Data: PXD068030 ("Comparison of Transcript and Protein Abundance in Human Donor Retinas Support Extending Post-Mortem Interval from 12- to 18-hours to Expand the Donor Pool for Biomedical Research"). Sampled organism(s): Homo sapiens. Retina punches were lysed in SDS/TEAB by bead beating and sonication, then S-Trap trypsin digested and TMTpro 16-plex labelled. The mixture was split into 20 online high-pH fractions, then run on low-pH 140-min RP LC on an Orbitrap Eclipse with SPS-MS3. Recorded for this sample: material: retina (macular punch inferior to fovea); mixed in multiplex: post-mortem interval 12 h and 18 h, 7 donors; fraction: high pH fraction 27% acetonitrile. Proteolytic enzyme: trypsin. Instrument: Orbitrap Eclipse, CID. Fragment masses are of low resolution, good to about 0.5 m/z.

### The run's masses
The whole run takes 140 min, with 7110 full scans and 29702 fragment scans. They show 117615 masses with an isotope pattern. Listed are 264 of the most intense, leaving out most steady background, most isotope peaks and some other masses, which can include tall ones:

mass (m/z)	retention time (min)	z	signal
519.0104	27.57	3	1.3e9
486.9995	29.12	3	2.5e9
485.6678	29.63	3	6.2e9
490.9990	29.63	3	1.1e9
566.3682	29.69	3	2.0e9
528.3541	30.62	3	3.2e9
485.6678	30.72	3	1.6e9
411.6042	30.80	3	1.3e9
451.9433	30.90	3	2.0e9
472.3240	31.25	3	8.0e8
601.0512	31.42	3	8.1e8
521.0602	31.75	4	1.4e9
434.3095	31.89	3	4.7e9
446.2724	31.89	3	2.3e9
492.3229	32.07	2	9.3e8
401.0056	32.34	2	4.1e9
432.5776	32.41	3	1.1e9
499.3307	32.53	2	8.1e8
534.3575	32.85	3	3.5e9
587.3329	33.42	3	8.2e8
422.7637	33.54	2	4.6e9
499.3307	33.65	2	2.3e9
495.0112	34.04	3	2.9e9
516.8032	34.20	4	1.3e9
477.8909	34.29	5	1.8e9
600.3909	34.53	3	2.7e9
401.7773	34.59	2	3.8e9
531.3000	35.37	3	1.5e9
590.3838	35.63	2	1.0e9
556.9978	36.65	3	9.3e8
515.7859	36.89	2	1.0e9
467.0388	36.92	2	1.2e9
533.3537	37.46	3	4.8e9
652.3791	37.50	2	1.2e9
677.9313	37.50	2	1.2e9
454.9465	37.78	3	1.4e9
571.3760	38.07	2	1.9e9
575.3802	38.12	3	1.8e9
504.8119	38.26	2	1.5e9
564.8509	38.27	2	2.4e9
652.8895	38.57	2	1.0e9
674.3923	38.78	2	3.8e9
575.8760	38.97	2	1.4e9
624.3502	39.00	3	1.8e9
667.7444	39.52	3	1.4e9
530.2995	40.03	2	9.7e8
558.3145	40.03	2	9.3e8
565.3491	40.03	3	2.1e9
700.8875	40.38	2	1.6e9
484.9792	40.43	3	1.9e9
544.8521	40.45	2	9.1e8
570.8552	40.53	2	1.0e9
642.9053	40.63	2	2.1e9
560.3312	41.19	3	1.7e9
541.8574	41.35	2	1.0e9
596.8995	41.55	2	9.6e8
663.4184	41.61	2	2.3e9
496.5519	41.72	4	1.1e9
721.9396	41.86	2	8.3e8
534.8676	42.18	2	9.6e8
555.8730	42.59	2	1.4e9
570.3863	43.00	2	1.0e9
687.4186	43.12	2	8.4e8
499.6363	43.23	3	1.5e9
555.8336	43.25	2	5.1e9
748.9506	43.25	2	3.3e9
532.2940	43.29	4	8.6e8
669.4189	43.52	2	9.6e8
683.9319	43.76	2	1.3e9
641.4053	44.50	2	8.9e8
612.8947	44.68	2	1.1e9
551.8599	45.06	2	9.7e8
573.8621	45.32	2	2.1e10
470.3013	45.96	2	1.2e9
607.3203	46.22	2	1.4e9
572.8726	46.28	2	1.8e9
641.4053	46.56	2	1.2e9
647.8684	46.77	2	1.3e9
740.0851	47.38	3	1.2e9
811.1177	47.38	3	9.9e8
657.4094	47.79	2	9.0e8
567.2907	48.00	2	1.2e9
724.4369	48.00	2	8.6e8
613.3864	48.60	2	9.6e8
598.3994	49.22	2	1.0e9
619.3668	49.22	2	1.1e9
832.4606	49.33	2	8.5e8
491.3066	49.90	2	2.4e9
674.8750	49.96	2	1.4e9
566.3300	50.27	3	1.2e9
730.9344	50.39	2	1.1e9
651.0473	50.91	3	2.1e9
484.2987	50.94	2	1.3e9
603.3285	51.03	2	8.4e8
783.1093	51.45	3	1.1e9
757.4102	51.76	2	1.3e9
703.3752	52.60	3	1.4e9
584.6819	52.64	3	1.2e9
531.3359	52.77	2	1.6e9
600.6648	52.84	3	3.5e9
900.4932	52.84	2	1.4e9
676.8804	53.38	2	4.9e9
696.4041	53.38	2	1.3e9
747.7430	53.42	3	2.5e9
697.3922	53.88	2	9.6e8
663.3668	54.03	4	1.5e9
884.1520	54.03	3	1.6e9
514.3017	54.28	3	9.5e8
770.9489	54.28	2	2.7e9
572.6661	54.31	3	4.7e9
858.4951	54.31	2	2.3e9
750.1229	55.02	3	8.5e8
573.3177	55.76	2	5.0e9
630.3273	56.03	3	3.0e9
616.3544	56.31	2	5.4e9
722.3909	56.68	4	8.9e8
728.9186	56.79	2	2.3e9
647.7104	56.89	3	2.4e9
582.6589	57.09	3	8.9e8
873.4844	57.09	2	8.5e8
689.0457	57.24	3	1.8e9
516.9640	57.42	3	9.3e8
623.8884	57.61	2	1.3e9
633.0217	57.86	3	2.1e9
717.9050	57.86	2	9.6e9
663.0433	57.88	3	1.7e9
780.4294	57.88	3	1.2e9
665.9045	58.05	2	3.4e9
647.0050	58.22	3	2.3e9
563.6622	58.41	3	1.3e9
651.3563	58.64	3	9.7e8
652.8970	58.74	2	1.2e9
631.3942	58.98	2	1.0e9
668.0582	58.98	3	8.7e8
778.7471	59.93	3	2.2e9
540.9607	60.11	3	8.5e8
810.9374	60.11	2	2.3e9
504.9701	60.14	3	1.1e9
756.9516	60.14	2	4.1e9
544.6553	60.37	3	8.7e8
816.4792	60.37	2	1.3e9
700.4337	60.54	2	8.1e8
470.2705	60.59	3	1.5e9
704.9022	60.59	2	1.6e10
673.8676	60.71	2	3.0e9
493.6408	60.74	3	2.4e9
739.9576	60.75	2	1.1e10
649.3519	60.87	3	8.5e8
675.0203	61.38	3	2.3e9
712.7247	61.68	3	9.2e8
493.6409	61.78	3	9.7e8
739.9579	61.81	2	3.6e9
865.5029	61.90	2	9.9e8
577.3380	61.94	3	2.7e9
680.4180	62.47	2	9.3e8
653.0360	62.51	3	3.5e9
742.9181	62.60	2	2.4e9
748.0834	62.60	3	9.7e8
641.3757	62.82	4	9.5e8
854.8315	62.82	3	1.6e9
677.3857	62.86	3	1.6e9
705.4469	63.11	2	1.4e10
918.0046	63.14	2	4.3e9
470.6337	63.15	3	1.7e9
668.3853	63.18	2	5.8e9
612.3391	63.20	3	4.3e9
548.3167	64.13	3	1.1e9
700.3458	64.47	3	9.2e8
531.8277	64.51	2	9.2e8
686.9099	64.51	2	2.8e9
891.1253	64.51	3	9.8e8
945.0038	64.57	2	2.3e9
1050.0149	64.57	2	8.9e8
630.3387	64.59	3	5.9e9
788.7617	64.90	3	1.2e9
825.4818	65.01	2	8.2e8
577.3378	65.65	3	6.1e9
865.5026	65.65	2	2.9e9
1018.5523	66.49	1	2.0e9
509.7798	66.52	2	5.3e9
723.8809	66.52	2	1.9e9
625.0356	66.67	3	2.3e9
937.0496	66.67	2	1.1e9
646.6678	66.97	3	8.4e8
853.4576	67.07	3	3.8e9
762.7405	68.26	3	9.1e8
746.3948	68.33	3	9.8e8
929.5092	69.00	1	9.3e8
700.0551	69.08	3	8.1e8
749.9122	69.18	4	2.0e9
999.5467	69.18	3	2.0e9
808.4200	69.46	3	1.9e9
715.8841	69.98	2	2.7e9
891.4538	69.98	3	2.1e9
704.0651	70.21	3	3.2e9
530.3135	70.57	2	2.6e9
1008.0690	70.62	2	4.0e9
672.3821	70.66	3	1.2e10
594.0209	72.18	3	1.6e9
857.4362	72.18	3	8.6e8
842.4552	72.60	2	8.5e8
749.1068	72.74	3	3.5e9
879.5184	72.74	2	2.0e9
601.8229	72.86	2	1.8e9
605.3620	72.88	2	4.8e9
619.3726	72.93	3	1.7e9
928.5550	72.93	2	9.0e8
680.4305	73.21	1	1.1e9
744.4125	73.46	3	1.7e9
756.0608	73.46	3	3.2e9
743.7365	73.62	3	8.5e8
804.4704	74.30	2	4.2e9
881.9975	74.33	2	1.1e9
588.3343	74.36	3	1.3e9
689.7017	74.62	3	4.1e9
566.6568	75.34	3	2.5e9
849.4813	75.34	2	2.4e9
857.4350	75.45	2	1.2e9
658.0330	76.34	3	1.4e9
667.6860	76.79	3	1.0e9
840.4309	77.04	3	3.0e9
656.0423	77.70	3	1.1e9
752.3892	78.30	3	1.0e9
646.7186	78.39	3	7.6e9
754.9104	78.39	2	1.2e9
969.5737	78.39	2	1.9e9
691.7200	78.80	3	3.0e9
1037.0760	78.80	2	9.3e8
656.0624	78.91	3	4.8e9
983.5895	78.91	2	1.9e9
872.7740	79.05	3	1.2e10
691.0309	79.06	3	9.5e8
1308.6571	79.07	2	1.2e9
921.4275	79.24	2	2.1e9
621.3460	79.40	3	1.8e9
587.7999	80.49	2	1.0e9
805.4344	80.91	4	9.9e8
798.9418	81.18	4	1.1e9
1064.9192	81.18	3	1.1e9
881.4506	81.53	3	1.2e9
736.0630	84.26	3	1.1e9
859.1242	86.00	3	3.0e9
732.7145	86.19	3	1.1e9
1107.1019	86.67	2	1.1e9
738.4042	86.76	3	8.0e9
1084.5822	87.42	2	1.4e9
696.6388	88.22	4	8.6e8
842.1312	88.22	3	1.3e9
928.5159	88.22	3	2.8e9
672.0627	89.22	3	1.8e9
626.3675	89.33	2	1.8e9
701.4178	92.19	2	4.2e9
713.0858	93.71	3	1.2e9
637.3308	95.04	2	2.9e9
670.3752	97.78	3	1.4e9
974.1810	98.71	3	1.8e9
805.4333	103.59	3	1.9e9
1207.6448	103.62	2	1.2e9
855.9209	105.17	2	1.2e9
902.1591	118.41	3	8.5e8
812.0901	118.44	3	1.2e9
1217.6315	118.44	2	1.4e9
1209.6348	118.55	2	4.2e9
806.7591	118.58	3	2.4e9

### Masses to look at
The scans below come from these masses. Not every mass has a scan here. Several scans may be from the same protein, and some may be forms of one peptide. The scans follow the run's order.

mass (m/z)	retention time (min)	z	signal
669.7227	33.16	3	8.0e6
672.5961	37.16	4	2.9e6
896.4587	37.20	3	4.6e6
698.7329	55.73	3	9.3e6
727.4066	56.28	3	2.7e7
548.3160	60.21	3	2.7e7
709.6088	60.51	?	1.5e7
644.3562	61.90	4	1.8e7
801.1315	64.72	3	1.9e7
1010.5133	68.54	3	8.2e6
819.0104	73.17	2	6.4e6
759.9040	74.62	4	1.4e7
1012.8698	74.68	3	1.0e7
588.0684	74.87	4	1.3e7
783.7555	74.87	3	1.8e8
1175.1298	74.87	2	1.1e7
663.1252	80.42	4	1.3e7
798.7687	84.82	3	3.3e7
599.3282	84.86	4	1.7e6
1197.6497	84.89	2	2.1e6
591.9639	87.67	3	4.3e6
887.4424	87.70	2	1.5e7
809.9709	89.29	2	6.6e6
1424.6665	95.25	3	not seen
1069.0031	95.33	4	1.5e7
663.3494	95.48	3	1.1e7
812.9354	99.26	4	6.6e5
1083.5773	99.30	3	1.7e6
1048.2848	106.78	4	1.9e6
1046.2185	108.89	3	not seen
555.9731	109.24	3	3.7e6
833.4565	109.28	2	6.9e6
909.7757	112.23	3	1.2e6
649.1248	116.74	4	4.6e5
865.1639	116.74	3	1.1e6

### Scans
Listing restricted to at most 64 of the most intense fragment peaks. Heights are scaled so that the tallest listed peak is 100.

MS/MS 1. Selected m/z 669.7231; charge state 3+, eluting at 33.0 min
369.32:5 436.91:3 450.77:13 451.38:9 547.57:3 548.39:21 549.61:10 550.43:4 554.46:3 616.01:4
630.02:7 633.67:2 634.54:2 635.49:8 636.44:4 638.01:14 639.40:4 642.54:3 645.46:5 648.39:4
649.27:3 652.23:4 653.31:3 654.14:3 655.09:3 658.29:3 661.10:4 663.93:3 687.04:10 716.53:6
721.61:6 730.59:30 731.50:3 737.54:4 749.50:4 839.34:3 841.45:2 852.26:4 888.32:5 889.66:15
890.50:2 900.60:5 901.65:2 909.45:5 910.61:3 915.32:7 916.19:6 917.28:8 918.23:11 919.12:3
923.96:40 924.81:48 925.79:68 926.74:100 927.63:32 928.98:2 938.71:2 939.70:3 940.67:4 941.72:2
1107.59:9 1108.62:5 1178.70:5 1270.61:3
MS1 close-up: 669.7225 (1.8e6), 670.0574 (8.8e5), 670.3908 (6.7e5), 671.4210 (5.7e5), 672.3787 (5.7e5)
Ranking:
* [TMTpro]-K[TMTpro]YPTC[Carbamidomethyl]NSPK[TMTpro] (confidence 99%)
What each peak is:
369.32,b1²⁺
450.77,b2²⁺
451.38,y1
548.39,y2
554.46,y7²⁺
630.02,b5²⁺
635.49,y3
636.44,y3 M+1
687.04,b6²⁺
730.59,b7²⁺
737.54,b1
749.50,y4
900.60,b2
901.65,b2 M+1
909.45,y5
910.61,y5 M+1
1107.59,y7
1108.62,y7 M+1
1270.61,y8

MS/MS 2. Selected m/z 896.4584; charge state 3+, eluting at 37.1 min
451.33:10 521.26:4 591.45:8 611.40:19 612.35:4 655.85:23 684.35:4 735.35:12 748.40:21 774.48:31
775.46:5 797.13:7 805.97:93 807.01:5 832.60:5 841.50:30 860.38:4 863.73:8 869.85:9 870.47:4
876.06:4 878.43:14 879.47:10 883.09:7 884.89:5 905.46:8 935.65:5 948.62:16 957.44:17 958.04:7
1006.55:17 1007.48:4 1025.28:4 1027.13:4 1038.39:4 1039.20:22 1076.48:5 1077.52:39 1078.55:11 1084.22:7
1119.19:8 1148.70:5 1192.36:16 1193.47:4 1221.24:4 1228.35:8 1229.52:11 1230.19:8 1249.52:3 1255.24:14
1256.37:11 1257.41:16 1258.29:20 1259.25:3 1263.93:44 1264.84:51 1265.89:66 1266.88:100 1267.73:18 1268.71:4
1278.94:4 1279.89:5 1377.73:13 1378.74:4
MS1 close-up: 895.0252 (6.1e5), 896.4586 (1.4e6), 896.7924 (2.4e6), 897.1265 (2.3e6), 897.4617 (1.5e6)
Ranking:
* [TMTpro]-SENK[TMTpro]NEGQDATMYC[Carbamidomethyl]K[TMTpro] (confidence 99%)
What each peak is:
451.33,y1
521.26,b2
591.45,b5²⁺
611.40,y2
612.35,y2 M+1
655.85,b6²⁺
684.35,b7²⁺
748.40,b8²⁺
774.48,y3
775.46,y3 M+1
805.97,b9²⁺
832.60,b10-H2O²⁺
841.50,b10²⁺
883.09,b11-H2O²⁺
905.46,y4
948.62,b12-H2O²⁺
957.44,b12²⁺
1006.55,y5
1007.48,y5 M+1
1027.13,y12²⁺
1039.20,b13²⁺
1077.52,y6
1078.55,y6 M+1
1084.22,y13²⁺
1119.19,b14²⁺
1148.70,y14²⁺
1377.73,y9
1378.74,y9 M+1

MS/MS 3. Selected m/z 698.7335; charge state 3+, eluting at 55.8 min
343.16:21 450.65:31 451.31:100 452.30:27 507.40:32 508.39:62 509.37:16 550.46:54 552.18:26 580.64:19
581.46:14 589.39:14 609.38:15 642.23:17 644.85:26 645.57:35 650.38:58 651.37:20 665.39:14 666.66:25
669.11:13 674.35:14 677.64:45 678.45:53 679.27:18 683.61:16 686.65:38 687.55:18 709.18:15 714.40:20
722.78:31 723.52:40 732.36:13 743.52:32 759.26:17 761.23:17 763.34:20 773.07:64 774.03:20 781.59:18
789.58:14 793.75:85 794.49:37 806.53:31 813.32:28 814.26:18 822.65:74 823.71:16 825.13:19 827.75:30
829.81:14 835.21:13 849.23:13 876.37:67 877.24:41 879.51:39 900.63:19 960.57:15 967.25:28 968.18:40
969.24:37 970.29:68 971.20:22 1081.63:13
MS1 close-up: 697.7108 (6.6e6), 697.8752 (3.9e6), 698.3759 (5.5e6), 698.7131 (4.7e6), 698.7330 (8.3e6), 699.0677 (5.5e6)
Ranking:
* [TMTpro]-TEDIHLFQQQVK[TMTpro] (confidence 99%)
What each peak is:
451.31,y1
452.30,y1 M+1
507.40,b6²⁺ or a2
550.46,y2
644.85,b8²⁺
650.38,b3
651.37,b3 M+1
666.66,y8²⁺
678.45,y3
679.27,y3 M+1
709.18,b9²⁺
722.78,y9²⁺
763.34,b4
773.07,b10²⁺
806.53,y4
822.65,b11²⁺
900.63,b5
1081.63,y6

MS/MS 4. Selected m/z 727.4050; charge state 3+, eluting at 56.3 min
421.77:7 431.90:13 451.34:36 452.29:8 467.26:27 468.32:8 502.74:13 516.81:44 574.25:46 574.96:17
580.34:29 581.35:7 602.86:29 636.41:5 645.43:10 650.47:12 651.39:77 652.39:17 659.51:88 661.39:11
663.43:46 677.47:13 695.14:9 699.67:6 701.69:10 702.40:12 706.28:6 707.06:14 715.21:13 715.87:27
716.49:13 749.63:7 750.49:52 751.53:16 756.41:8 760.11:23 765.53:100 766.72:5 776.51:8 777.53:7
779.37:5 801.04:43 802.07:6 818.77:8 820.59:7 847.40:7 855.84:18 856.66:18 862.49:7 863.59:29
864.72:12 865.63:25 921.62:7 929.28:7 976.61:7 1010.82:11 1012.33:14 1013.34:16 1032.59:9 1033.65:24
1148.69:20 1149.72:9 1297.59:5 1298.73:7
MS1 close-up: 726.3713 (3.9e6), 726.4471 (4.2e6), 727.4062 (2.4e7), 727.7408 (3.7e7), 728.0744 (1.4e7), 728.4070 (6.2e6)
Ranking:
* [TMTpro]-YPHC[Carbamidomethyl]AVN[Deamidated]GLLVAEK[TMTpro] (confidence 99%)
What each peak is:
431.90,b4²⁺
451.34,y1
452.29,y1 M+1
467.26,b5²⁺
516.81,b6²⁺
574.25,b7²⁺
574.96,y8²⁺
580.34,y2
581.35,y2 M+1
602.86,b8²⁺
650.47,b9-H2O²⁺
651.39,y3
652.39,y3 M+1
659.51,b9²⁺
702.40,b3
707.06,b10-H2O²⁺
715.87,b10²⁺
750.49,y4
751.53,y4 M+1
756.41,b11-H2O²⁺
765.53,b11²⁺
801.04,b12²⁺
862.49,b4
863.59,y5
864.72,y5 M+1
865.63,b13²⁺
976.61,y6
1032.59,b6
1033.65,y7
1148.69,y8
1149.72,y8 M+1

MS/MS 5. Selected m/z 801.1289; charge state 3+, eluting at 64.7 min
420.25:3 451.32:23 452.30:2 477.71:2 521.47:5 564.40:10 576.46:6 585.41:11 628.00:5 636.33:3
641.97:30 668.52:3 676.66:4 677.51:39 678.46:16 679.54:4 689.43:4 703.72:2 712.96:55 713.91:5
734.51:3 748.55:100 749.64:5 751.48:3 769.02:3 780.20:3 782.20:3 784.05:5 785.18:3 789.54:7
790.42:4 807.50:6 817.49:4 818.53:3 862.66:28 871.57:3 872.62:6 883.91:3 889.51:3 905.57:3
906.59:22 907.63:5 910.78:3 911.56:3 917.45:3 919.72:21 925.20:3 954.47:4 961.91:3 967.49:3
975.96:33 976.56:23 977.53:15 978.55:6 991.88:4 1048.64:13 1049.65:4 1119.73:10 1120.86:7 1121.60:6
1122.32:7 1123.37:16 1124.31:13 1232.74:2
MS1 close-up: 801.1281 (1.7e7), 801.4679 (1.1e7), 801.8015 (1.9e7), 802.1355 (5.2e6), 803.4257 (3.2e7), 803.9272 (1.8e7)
Ranking:
* [TMTpro]-DAVVQHSQLAAAVENLK[TMTpro] (confidence 99%)
What each peak is:
420.25,b1
451.32,y1
452.30,y1 M+1
564.40,y2
585.41,b8²⁺
641.97,b9²⁺
677.51,b10²⁺
678.46,y3
679.54,y3 M+1
689.43,b4
712.96,b11²⁺
748.55,b12²⁺
807.50,y4
817.49,b5
862.66,b14²⁺
889.51,y5-NH3
906.59,y5
907.63,y5 M+1
919.72,b15²⁺
954.47,b6
975.96,b16²⁺
1048.64,y7
1049.65,y7 M+1
1119.73,y8
1120.86,y8 M+1
1232.74,y9

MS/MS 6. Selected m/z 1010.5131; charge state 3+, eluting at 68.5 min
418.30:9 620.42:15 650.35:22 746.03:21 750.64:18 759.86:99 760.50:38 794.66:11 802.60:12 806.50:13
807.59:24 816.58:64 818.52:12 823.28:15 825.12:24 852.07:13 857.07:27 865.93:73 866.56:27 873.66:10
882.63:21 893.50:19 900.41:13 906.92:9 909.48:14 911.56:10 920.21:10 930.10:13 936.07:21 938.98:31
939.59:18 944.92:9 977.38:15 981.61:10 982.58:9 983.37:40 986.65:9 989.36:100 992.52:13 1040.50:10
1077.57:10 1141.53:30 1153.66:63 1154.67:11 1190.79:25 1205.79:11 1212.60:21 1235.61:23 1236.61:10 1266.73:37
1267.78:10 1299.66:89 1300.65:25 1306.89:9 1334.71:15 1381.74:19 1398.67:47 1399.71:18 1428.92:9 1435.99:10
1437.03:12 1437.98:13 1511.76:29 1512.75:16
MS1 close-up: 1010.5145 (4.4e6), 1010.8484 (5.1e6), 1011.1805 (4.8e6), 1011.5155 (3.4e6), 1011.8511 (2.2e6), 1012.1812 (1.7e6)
Ranking:
* [TMTpro]-LTTPTYGDLN[Deamidated]HLVSATM[Oxidation]SGVTTC[Carbamidomethyl]LR (confidence 98%)
What each peak is:
418.30,b1
620.42,b3
650.35,y5
759.86,b11²⁺
806.50,y7
807.59,b12-H2O²⁺
816.58,b12²⁺
818.52,b5
825.12,y15²⁺
857.07,b13-H2O²⁺
865.93,b13²⁺
882.63,y16²⁺
893.50,y8
909.48,b14²⁺
930.10,y17-H2O²⁺
936.07,b15-H2O²⁺
938.98,y17²⁺
944.92,b15²⁺
981.61,b6
986.65,b16-H2O²⁺
1040.50,y9
1141.53,y10
1153.66,b8
1154.67,b8 M+1
1190.79,b20²⁺
1205.79,y22²⁺
1212.60,y11
1266.73,b9
1267.78,b9 M+1
1299.66,y12
1300.65,y12 M+1
1306.89,y24²⁺
1381.74,b10
1398.67,y13
1399.71,y13 M+1
1511.76,y14
1512.75,y14 M+1

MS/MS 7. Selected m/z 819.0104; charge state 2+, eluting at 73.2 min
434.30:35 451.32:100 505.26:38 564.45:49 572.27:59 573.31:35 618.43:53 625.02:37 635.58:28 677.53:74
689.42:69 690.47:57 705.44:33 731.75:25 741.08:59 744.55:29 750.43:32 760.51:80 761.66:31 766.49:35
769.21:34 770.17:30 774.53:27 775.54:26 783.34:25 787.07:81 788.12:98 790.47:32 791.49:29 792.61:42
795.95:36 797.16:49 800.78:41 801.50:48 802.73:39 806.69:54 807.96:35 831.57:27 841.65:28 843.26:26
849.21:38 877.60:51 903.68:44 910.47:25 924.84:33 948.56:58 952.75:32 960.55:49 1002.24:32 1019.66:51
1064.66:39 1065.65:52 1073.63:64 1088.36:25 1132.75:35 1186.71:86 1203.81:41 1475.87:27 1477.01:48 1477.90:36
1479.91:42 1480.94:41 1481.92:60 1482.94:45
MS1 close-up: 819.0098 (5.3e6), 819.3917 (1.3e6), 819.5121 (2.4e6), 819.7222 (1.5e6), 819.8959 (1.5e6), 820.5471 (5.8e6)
Ranking:
* [TMTpro]-EALAAAELLK[TMTpro] (confidence 99%)
What each peak is:
434.30,b1
451.32,y1
505.26,b2
564.45,y2
618.43,b3
677.53,y3
689.42,b4
760.51,b5
761.66,b5 M+1
806.69,y4
831.57,b6
877.60,y5
948.56,y6
960.55,b7
1019.66,y7
1073.63,b8
1132.75,y8
1186.71,b9
1203.81,y9

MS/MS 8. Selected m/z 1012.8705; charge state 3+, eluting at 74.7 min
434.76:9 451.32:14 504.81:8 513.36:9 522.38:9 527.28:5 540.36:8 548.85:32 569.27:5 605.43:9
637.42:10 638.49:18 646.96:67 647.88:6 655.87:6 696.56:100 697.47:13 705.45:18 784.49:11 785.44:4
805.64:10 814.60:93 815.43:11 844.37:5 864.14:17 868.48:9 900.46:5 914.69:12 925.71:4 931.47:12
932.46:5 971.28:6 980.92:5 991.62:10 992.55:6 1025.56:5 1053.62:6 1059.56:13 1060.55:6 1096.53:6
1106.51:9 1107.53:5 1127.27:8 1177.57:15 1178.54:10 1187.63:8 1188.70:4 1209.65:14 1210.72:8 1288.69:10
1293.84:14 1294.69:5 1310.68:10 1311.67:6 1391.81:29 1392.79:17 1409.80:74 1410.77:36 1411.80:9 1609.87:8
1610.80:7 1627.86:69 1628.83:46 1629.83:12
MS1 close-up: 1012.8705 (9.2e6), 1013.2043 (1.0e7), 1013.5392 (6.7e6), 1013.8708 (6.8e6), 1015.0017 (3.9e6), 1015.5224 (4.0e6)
Ranking:
* [TMTpro]-GSQQYR[Deamidated]ALTVPELTQQM[Oxidation]FDAK[TMTpro] (confidence 90%)
What each peak is:
434.76,b5²⁺
451.32,y1
513.36,b6²⁺
522.38,y2
548.85,b7²⁺
605.43,b8²⁺
637.42,y3
655.87,b9²⁺
696.56,b10-H2O²⁺
705.45,b4 or b10²⁺
784.49,y4
785.44,y4 M+1
805.64,y11-H2O²⁺
814.60,y11²⁺
864.14,y12²⁺
868.48,b5
914.69,y13²⁺
925.71,b14²⁺
931.47,y5
932.46,y5 M+1
971.28,y14²⁺
1025.56,b6
1053.62,b16²⁺
1059.56,y6
1060.55,y6 M+1
1096.53,b7
1127.27,b17²⁺
1187.63,y7
1188.70,y7 M+1
1209.65,b8
1210.72,b8 M+1
1288.69,y8
1293.84,b20²⁺
1310.68,b9
1311.67,b9 M+1
1391.81,b10-H2O
1392.79,b10-H2O M+1
1409.80,b10
1410.77,b10 M+1
1609.87,y11-H2O
1627.86,y11
1628.83,y11 M+1

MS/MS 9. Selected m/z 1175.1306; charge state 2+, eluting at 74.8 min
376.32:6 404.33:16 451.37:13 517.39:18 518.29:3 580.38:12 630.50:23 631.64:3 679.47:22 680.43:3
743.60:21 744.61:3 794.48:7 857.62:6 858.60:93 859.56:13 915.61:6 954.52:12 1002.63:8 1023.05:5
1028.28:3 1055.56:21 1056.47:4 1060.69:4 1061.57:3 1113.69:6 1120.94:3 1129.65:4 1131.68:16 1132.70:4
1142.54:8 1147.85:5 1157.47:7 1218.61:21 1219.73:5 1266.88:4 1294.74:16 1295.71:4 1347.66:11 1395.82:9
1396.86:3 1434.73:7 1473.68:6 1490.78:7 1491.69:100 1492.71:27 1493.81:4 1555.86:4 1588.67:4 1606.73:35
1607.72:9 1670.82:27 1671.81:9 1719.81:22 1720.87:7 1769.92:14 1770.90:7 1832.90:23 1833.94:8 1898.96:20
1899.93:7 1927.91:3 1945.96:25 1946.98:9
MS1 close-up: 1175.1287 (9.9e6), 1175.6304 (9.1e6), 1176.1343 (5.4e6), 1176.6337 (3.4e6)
Ranking:
* [TMTpro]-VILLDGSEYTC[Carbamidomethyl]DVEK[TMTpro] (confidence 99%)
What each peak is:
376.32,a1
404.33,b1
451.37,y1
517.39,b2
518.29,b2 M+1
580.38,y2
630.50,b3
631.64,b3 M+1
679.47,y3
680.43,y3 M+1
743.60,b4
744.61,b4 M+1
794.48,y4
858.60,b5
859.56,b5 M+1
915.61,b6
954.52,y5
1002.63,b7
1055.56,y6
1056.47,y6 M+1
1113.69,b8-H2O
1131.68,b8
1132.70,b8 M+1
1218.61,y7
1219.73,y7 M+1
1294.74,b9
1295.71,b9 M+1
1347.66,y8
1395.82,b10
1396.86,b10 M+1
1434.73,y9
1473.68,y10-H2O
1491.69,y10
1492.71,y10 M+1
1555.86,b11
1588.67,y11-H2O
1606.73,y11
1607.72,y11 M+1
1670.82,b12
1671.81,b12 M+1
1719.81,y12
1720.87,y12 M+1
1769.92,b13
1770.90,b13 M+1
1832.90,y13
1833.94,y13 M+1
1898.96,b14
1899.93,b14 M+1
1927.91,y14-H2O
1945.96,y14
1946.98,y14 M+1

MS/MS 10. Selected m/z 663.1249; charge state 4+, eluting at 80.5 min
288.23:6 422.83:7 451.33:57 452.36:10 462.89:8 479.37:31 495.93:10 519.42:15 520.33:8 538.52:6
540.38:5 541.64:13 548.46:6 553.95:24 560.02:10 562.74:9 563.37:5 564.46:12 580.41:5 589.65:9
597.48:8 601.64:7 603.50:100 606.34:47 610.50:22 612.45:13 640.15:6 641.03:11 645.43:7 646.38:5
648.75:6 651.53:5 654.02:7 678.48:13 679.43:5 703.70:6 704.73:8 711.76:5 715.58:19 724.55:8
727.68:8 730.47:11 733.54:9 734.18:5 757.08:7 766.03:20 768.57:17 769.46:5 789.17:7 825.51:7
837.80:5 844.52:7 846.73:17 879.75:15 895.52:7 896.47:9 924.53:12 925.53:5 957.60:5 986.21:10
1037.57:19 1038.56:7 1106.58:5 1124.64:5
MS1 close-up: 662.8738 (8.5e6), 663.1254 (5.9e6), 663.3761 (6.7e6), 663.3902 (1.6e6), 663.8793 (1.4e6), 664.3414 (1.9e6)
Ranking:
* [TMTpro]-QSPINIDEDLTQVNVNLK[TMTpro] with an M+1 precursor (confidence 99%)
What each peak is:
451.33,y1
452.36,y1 M+1
479.37,b6²⁺
495.93,y6²⁺
560.02,y7²⁺
564.46,y2
610.50,y8²⁺
678.48,y3
679.43,y3 M+1
715.58,b10²⁺ or y10-H2O²⁺
724.55,y10²⁺
730.47,b4
766.03,b11²⁺
789.17,y11²⁺
844.52,b5
846.73,y12²⁺
879.75,b13²⁺
957.60,b6
986.21,b15²⁺

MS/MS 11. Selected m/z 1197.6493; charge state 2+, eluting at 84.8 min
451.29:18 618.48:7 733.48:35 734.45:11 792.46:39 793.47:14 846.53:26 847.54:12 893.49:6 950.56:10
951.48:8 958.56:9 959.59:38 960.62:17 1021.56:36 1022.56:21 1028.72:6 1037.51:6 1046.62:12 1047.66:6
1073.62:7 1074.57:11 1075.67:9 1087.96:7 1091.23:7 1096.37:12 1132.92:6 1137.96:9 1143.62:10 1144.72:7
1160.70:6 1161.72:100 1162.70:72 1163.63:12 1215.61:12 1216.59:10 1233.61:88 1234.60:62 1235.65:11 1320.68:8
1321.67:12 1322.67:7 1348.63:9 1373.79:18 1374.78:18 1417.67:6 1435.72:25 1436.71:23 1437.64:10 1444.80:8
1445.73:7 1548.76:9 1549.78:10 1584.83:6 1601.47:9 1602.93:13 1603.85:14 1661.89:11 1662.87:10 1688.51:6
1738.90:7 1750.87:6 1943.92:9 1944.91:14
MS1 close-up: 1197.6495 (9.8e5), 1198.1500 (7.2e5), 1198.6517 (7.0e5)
Ranking:
* [TMTpro]-SLLDIISDPDAGTPEDK[TMTpro] (confidence 99%)
What each peak is:
451.29,y1
618.48,b3
733.48,b4
734.45,b4 M+1
792.46,y4
793.47,y4 M+1
846.53,b5
847.54,b5 M+1
893.49,y5
950.56,y6
951.48,y6 M+1
959.59,b6
960.62,b6 M+1
1021.56,y7
1022.56,y7 M+1
1028.72,b7-H2O
1046.62,b7
1047.66,b7 M+1
1143.62,b8-H2O
1144.72,b8-H2O M+1
1161.72,b8
1162.70,b8 M+1
1215.61,y9-H2O
1233.61,y9
1234.60,y9 M+1
1348.63,y10
1373.79,b10
1374.78,b10 M+1
1417.67,y11-H2O
1435.72,y11
1436.71,y11 M+1
1444.80,b11
1445.73,b11 M+1
1548.76,y12
1549.78,y12 M+1
1584.83,b13-H2O
1602.93,b13
1603.85,b13 M+1
1661.89,y13
1662.87,y13 M+1
1943.92,b16
1944.91,b16 M+1

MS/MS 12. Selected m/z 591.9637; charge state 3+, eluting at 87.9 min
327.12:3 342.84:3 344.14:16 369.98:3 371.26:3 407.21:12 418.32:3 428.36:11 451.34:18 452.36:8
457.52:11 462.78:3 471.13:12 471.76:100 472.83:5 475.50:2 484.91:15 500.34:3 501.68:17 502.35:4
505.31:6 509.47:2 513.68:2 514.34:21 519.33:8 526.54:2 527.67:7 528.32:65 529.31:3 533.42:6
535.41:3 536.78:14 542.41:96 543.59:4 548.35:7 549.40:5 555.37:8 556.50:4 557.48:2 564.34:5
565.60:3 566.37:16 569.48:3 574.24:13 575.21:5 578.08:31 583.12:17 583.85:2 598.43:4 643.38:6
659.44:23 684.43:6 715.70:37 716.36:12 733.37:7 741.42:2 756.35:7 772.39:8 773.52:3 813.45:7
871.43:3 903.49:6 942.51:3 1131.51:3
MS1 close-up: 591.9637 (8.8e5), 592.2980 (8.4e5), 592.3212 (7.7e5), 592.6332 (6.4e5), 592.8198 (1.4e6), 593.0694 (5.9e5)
Ranking:
* [TMTpro]-NSSYFVEWIPNN (confidence 90%)
What each peak is:
327.12,y3-NH3
344.14,y3
457.52,y4
501.68,b6²⁺
566.37,b7²⁺
643.38,y5
659.44,b8²⁺
715.70,b9²⁺
756.35,b4
772.39,y6
773.52,y6 M+1
871.43,y7
903.49,b5
1131.51,b7

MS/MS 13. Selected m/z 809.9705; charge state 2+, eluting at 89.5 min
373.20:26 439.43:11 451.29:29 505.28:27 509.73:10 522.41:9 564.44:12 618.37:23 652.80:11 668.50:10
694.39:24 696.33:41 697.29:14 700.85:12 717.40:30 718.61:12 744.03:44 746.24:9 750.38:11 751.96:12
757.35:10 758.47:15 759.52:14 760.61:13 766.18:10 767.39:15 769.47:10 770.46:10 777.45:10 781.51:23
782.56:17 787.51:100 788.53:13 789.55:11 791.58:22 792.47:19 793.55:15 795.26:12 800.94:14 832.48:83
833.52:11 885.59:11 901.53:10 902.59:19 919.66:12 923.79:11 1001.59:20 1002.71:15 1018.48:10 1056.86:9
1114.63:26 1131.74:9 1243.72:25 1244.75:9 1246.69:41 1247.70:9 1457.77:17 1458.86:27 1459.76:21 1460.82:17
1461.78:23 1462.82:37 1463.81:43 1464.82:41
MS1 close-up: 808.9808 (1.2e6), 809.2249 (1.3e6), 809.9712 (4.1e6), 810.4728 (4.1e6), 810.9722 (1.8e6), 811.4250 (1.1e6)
Ranking:
* [TMTpro]-AELVDSVLDVVR (confidence 99%)
What each peak is:
373.20,y3
505.28,b2
618.37,b3
717.40,b4
769.47,y7-H2O
770.46,y7-NH3
787.51,y7
788.53,y7 M+1
800.94,parent-H2O²⁺
832.48,b5
833.52,b5 M+1
901.53,b6-H2O
902.59,y8
919.66,b6
1001.59,y9
1002.71,y9 M+1
1018.48,b7
1114.63,y10
1131.74,b8
1243.72,y11
1244.75,y11 M+1
1246.69,b9
1247.70,b9 M+1

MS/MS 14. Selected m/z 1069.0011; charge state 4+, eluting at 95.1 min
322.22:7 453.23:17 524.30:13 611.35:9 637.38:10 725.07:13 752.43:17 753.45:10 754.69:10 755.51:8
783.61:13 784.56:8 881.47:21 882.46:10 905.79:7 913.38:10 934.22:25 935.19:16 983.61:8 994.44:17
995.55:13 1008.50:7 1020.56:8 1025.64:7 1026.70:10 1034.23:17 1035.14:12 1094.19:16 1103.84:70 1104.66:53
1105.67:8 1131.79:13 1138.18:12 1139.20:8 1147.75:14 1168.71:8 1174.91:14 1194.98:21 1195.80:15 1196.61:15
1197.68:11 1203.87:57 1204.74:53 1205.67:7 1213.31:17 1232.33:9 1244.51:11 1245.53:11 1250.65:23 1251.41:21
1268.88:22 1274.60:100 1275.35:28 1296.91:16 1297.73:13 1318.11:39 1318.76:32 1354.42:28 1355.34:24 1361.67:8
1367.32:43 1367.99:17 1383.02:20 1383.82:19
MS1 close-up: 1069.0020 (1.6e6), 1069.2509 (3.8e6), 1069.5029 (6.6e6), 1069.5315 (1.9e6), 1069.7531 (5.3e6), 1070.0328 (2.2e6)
Ranking:
* [TMTpro]-MAAISESNINLC[Carbamidomethyl]GSHC[Carbamidomethyl]GVSIGEDGPSQMALEDLAMFR with an M+1 precursor (confidence 70%)
* [TMTpro]-MAAISESNIN[Deamidated]LC[Carbamidomethyl]GSHC[Carbamidomethyl]GVSIGEDGPSQMALEDLAMFR (confidence 10%)
What each peak is (top candidate):
322.22,y2
453.23,y3
524.30,y4
637.38,y5
752.43,y6
753.45,y6 M+1
783.61,y14²⁺
881.47,y7
882.46,y7 M+1
905.79,y16²⁺
994.44,y8 or b7
1034.23,y19²⁺
1103.84,b18²⁺
1138.18,b19-H2O²⁺
1196.61,y10
1197.68,y10 M+1
1203.87,b20²⁺
1232.33,b21²⁺ or y34³⁺
1296.91,b22²⁺
1318.76,b10-NH3
1354.42,b23²⁺

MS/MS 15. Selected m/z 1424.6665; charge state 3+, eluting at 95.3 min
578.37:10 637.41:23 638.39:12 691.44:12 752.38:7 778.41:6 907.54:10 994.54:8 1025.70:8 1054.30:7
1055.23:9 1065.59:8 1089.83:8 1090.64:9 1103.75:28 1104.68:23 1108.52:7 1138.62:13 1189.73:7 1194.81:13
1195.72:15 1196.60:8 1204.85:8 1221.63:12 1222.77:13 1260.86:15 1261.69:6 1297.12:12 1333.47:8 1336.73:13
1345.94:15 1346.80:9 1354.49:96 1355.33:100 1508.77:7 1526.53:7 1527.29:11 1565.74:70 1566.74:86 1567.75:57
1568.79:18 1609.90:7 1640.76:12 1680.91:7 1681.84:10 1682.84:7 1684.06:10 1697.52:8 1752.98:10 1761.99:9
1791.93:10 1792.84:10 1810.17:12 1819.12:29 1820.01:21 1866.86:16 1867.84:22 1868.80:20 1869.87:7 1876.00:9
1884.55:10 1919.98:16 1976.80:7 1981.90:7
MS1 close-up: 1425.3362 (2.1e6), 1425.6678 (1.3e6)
Ranking:
* [TMTpro]-MAAISESNINLC[Carbamidomethyl]GSHC[Carbamidomethyl]GVSIGEDGPSQMALEDLAMFR (confidence 99%)
What each peak is:
578.37,b3
637.41,y5
638.39,y5 M+1
691.44,b4
752.38,y6
778.41,b5
907.54,b6
994.54,y8 or b7
1054.30,b17²⁺
1065.59,y9
1090.64,b8-H2O
1103.75,b18²⁺
1108.52,b8
1194.81,b20-H2O²⁺ or y33³⁺
1196.60,y10
1221.63,b9
1260.86,y23²⁺
1354.49,b23²⁺
1508.77,y13
1526.53,y28²⁺
1565.74,y14
1680.91,y15
1752.98,b14
1866.86,y17
1867.84,y17 M+1

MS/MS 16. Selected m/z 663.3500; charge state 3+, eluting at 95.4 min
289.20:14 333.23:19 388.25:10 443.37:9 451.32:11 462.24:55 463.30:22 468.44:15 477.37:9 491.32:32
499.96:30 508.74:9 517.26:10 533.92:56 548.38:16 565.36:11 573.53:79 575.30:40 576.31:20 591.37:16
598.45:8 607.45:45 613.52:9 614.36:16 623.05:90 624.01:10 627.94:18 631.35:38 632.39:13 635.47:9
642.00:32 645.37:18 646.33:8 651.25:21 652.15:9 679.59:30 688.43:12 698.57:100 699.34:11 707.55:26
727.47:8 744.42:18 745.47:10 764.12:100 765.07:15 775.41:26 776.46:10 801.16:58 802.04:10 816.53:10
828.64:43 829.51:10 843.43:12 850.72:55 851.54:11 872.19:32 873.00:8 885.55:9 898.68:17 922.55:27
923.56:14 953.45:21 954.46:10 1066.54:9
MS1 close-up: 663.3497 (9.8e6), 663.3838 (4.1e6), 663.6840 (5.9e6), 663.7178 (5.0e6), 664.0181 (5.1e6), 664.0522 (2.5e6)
Ranking:
* [TMTpro]-LM[Oxidation]DGSEIFSLLESAR (confidence 99%)
What each peak is:
333.23,y3
388.25,y7²⁺
462.24,y4
463.30,y4 M+1
533.92,b7²⁺
565.36,b2
575.30,y5
576.31,y5 M+1
598.45,b8-H2O²⁺
607.45,b8²⁺
642.00,b9-H2O²⁺
688.43,y6
698.57,b10-H2O²⁺
707.55,b10²⁺
764.12,b11²⁺
775.41,y7
776.46,y7 M+1
828.64,b12²⁺
872.19,b13²⁺
922.55,y8
923.56,y8 M+1
953.45,b6
954.46,b6 M+1
1066.54,b7

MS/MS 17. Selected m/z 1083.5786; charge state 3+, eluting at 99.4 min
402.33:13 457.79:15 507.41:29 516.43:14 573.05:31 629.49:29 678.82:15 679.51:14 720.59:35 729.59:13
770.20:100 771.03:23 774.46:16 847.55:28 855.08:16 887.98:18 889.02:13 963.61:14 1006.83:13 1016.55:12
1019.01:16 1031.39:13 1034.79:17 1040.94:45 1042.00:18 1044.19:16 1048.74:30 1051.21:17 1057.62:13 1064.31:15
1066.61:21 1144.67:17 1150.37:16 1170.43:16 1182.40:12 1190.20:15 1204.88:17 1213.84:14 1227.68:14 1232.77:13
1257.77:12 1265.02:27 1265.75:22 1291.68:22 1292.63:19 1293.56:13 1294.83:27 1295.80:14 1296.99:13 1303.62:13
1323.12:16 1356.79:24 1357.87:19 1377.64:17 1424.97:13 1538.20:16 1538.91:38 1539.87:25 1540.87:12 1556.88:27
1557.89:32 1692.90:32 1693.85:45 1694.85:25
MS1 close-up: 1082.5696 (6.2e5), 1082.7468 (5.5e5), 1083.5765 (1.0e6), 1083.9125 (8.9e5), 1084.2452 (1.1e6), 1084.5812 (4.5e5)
Ranking:
* [TMTpro]-GPEDQTVLLVTVPDFSATQTAC[Carbamidomethyl]LVNLR (confidence 90%)
What each peak is:
402.33,y3
573.05,b8²⁺
774.46,y6
1031.39,b7
1044.19,y19-H2O²⁺
1057.62,y9-NH3
1144.67,b8
1257.77,b9
1356.79,b10
1357.87,b10 M+1
1538.20,b26²⁺
1538.91,b12-H2O
1539.87,b12-H2O M+1
1556.88,b12
1557.89,b12 M+1
1692.90,y15

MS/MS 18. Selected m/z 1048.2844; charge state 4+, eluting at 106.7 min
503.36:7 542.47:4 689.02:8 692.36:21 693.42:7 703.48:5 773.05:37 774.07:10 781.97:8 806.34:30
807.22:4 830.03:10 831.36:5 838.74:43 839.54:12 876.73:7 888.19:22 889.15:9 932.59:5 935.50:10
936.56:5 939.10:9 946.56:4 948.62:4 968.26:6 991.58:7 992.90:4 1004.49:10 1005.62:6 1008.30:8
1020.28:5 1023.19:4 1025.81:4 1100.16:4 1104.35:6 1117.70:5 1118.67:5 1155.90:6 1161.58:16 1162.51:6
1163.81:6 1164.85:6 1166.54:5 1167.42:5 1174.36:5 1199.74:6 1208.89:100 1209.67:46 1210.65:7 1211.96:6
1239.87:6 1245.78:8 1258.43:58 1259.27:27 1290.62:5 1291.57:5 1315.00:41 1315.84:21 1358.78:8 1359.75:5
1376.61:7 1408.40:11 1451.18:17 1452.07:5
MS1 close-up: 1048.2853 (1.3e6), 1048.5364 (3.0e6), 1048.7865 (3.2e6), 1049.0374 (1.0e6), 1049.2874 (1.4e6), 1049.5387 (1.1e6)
Ranking:
* [TMTpro]-VVSLN[Deamidated]GELGDSWIVPLDNLTK[TMTpro]DDLDEEEDTHL (confidence 85%)
What each peak is:
503.36,b2
703.48,b4
806.34,y18³⁺
888.19,b14²⁺
939.10,y21³⁺
1004.49,b7
1005.62,b7 M+1
1117.70,b8
1208.89,y18²⁺
1258.43,y19²⁺
1315.00,y20²⁺
1358.78,b11-H2O
1376.61,b11
1451.18,y22²⁺

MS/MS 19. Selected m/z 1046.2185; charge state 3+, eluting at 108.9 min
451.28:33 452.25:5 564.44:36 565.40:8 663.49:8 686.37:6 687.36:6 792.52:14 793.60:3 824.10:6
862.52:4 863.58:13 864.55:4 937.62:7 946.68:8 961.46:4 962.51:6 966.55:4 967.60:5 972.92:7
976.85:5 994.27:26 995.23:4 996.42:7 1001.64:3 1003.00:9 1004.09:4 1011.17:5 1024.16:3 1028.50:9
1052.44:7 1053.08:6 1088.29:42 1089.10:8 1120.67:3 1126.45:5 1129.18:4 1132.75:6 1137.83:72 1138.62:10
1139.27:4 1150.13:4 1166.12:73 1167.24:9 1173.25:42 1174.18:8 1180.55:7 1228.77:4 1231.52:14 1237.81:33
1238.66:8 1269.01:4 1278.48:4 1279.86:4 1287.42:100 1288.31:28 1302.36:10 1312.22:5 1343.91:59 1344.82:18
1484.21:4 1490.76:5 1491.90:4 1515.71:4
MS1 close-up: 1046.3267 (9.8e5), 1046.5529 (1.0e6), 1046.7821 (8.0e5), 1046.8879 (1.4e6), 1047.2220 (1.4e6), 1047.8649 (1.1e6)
Ranking:
* [TMTpro]-LASGFGEDVDGYC[Carbamidomethyl]DTIVAVAEVIK[TMTpro] (confidence 90%)
What each peak is:
451.28,y1
452.25,y1 M+1
564.44,y2
565.40,y2 M+1
663.49,y3
792.52,y4
793.60,y4 M+1
863.58,y5
864.55,y5 M+1
946.68,b15²⁺
962.51,y6
966.55,b7
994.27,b16-H2O²⁺
1003.00,b16²⁺
1028.50,y16²⁺
1052.44,b17²⁺
1088.29,b18²⁺
1132.75,y8
1137.83,b19²⁺
1173.25,b20²⁺
1180.55,b9
1237.81,b21²⁺
1287.42,b22²⁺
1343.91,b23²⁺
1515.71,b12

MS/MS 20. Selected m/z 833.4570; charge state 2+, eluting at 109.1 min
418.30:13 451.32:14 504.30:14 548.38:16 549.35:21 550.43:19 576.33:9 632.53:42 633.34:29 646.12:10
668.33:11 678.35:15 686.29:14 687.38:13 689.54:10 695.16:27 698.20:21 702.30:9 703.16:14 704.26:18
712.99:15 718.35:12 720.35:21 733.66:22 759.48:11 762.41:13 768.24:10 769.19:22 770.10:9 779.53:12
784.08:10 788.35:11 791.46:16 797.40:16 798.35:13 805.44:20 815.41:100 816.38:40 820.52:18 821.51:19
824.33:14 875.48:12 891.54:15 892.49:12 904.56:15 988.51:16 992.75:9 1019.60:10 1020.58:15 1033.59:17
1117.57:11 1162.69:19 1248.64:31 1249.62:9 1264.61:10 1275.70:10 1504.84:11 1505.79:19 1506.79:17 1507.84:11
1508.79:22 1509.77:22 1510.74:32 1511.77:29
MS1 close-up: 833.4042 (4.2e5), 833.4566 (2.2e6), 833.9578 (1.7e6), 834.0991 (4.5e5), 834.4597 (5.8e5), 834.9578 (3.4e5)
Ranking:
* [TMTpro]-LMELLEEISER (confidence 99%)
What each peak is:
418.30,b1
504.30,y4
549.35,b2
633.34,y5
678.35,b3
762.41,y6
791.46,b4
824.33,parent-H2O²⁺
875.48,y7
904.56,b5
988.51,y8
1033.59,b6
1117.57,y9
1162.69,b7
1248.64,y10
1249.62,y10 M+1
1275.70,b8

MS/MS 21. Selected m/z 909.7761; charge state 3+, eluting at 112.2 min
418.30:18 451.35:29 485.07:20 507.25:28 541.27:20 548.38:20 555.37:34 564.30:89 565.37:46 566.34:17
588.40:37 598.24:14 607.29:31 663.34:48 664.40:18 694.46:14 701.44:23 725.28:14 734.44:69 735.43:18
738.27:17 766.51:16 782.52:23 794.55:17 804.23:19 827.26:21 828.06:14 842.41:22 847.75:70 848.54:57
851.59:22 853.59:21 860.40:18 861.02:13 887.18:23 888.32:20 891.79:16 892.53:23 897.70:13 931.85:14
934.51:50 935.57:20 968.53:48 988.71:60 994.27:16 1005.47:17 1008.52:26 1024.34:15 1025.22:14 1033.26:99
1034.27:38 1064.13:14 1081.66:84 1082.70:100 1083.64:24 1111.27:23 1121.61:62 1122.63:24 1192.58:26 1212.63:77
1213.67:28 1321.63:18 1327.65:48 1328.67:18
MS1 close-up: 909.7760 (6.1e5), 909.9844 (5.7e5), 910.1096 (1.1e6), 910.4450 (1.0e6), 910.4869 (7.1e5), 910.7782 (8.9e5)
Ranking:
* [TMTpro]-FIEC[Trioxidation]YIAEQNMVSIAVGC[Carbamidomethyl]ATR (confidence 85%)
What each peak is:
507.25,y4
564.30,y5
663.34,y6
664.40,y6 M+1
694.46,b3
734.44,y7
735.43,y7 M+1
782.52,b10²⁺
804.23,y15²⁺
847.75,b11²⁺
851.59,y16-H2O²⁺
860.40,y16²⁺
897.70,b12²⁺
934.51,y9
935.57,y9 M+1
988.71,b14-H2O²⁺
1008.52,b5
1033.26,b15²⁺
1082.70,b16²⁺
1111.27,b17²⁺
1121.61,b6
1122.63,b6 M+1
1192.58,b7
1321.63,b8

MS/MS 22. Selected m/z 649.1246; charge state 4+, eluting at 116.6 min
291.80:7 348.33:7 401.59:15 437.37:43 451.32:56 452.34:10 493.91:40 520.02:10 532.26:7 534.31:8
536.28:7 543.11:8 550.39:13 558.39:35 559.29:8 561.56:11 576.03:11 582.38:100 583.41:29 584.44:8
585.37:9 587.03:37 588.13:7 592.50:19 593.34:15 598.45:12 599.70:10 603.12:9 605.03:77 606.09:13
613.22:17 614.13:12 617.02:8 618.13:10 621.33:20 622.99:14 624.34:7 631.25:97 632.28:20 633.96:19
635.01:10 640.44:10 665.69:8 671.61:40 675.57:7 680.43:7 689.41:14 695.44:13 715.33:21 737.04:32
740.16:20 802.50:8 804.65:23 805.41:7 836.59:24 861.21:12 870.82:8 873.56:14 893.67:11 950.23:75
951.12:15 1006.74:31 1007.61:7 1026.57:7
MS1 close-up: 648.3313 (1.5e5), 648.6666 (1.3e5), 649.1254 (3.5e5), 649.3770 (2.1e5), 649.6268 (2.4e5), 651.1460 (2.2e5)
Ranking:
* [TMTpro]-EAALLALEEDIQANLIMK[TMTpro] (confidence 99%)
What each peak is:
291.80,y2²⁺
348.33,y3²⁺
451.32,y1
452.34,y1 M+1
558.39,b3-H2O or b8²⁺
561.56,y7²⁺
582.38,y2
583.41,y2 M+1
618.13,y8²⁺
622.99,b9²⁺
671.61,b10-H2O²⁺
675.57,y9²⁺
680.43,b10²⁺
689.41,b4
695.44,y3
737.04,b11²⁺
740.16,y10²⁺
802.50,b5
804.65,y11²⁺
836.59,b13²⁺
861.21,y12²⁺
873.56,b6
893.67,b14²⁺
950.23,b15²⁺
1006.74,b16²⁺

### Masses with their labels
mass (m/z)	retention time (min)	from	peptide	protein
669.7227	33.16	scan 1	[TMTpro]-K[TMTpro]YPTC[Carbamidomethyl]NSPK[TMTpro]	PTPRZ1
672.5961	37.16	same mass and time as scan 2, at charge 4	[TMTpro]-SENK[TMTpro]NEGQDATMYC[Carbamidomethyl]K[TMTpro]	NPTN
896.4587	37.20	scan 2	[TMTpro]-SENK[TMTpro]NEGQDATMYC[Carbamidomethyl]K[TMTpro]	NPTN
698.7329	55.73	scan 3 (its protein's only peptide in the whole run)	[TMTpro]-TEDIHLFQQQVK[TMTpro]	C3orf38 (rests on one peptide)
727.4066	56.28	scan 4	[TMTpro]-YPHC[Carbamidomethyl]AVN[Deamidated]GLLVAEK[TMTpro]	EMC8
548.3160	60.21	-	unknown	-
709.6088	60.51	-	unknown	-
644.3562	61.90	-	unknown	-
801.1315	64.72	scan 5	[TMTpro]-DAVVQHSQLAAAVENLK[TMTpro]	EXOC3
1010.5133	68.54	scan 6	[TMTpro]-LTTPTYGDLN[Deamidated]HLVSATM[Oxidation]SGVTTC[Carbamidomethyl]LR	TUBB4B (or a close relative)
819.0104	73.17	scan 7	[TMTpro]-EALAAAELLK[TMTpro]	TKT
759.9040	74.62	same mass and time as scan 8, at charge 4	[TMTpro]-GSQQYR[Deamidated]ALTVPELTQQM[Oxidation]FDAK[TMTpro]	TUBB4B (or a close relative)
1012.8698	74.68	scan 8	[TMTpro]-GSQQYR[Deamidated]ALTVPELTQQM[Oxidation]FDAK[TMTpro]	TUBB4B (or a close relative)
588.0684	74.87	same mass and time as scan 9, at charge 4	[TMTpro]-VILLDGSEYTC[Carbamidomethyl]DVEK[TMTpro]	EPB41L3
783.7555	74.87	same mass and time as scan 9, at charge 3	[TMTpro]-VILLDGSEYTC[Carbamidomethyl]DVEK[TMTpro]	EPB41L3
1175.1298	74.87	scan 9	[TMTpro]-VILLDGSEYTC[Carbamidomethyl]DVEK[TMTpro]	EPB41L3
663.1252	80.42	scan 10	[TMTpro]-QSPINIDEDLTQVNVNLK[TMTpro] with an M+1 precursor	PTPRZ1
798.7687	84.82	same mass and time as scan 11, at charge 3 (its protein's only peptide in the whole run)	[TMTpro]-SLLDIISDPDAGTPEDK[TMTpro]	SCFD1 (rests on one peptide)
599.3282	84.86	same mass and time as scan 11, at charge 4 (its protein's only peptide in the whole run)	[TMTpro]-SLLDIISDPDAGTPEDK[TMTpro]	SCFD1 (rests on one peptide)
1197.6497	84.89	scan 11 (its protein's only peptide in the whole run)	[TMTpro]-SLLDIISDPDAGTPEDK[TMTpro]	SCFD1 (rests on one peptide)
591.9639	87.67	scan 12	[TMTpro]-NSSYFVEWIPNN	TUBB4B (or a close relative)
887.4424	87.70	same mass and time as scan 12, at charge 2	[TMTpro]-NSSYFVEWIPNN	TUBB4B (or a close relative)
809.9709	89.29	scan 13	[TMTpro]-AELVDSVLDVVR	TUBB4B (or a close relative)
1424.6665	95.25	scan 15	[TMTpro]-MAAISESNINLC[Carbamidomethyl]GSHC[Carbamidomethyl]GVSIGEDGPSQMALEDLAMFR	TKT
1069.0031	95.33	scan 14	[TMTpro]-MAAISESNINLC[Carbamidomethyl]GSHC[Carbamidomethyl]GVSIGEDGPSQMALEDLAMFR with an M+1 precursor (uncertain)	TKT, if the peptide is right
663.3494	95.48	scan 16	[TMTpro]-LM[Oxidation]DGSEIFSLLESAR	EPB41L3
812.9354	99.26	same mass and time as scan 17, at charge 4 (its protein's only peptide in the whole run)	[TMTpro]-GPEDQTVLLVTVPDFSATQTAC[Carbamidomethyl]LVNLR	POLD2 (rests on one peptide)
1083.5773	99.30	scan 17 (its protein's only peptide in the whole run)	[TMTpro]-GPEDQTVLLVTVPDFSATQTAC[Carbamidomethyl]LVNLR	POLD2 (rests on one peptide)
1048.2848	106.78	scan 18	[TMTpro]-VVSLN[Deamidated]GELGDSWIVPLDNLTK[TMTpro]DDLDEEEDTHL	PODXL
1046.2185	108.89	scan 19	[TMTpro]-LASGFGEDVDGYC[Carbamidomethyl]DTIVAVAEVIK[TMTpro]	EXOC3
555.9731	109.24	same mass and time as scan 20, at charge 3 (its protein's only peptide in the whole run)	[TMTpro]-LMELLEEISER	NAA20 (rests on one peptide)
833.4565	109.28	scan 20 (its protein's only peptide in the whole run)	[TMTpro]-LMELLEEISER	NAA20 (rests on one peptide)
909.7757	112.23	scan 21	[TMTpro]-FIEC[Trioxidation]YIAEQNMVSIAVGC[Carbamidomethyl]ATR	TKT
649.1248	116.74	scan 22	[TMTpro]-EAALLALEEDIQANLIMK[TMTpro]	AFG2A
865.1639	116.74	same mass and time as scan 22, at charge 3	[TMTpro]-EAALLALEEDIQANLIMK[TMTpro]	AFG2A

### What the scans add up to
- Scans 1 and 10: 2 peptides of Receptor-type tyrosine-protein phosphatase zeta (PTPRZ1, P23471). These scans cover residues 52-78 of its 2315 residues.
- Scans 5 and 19: 2 peptides of Exocyst complex component 3 (EXOC3, O60645). These scans cover residues 101-117 and 644-667 of its 745 residues.
- Scans 6, 8, 12 and 13: 4 peptides of Tubulin beta-4B chain (TUBB4B, P68371). These scans cover residues 110-121, 217-241, 277-297 and 337-348 of its 445 residues. Each could also come from a close relative.
- Scans 7, 15 and 21: 3 peptides of Transketolase (TKT, P29401). These scans cover residues 359-379, 402-438 and 514-523 of its 623 residues. Scan 14 may belong here too.
- Scans 9 and 16: 2 peptides of Band 4.1-like protein 3 (EPB41L3, Q9Y2J2). These scans cover residues 114-128 and 792-806 of its 1087 residues.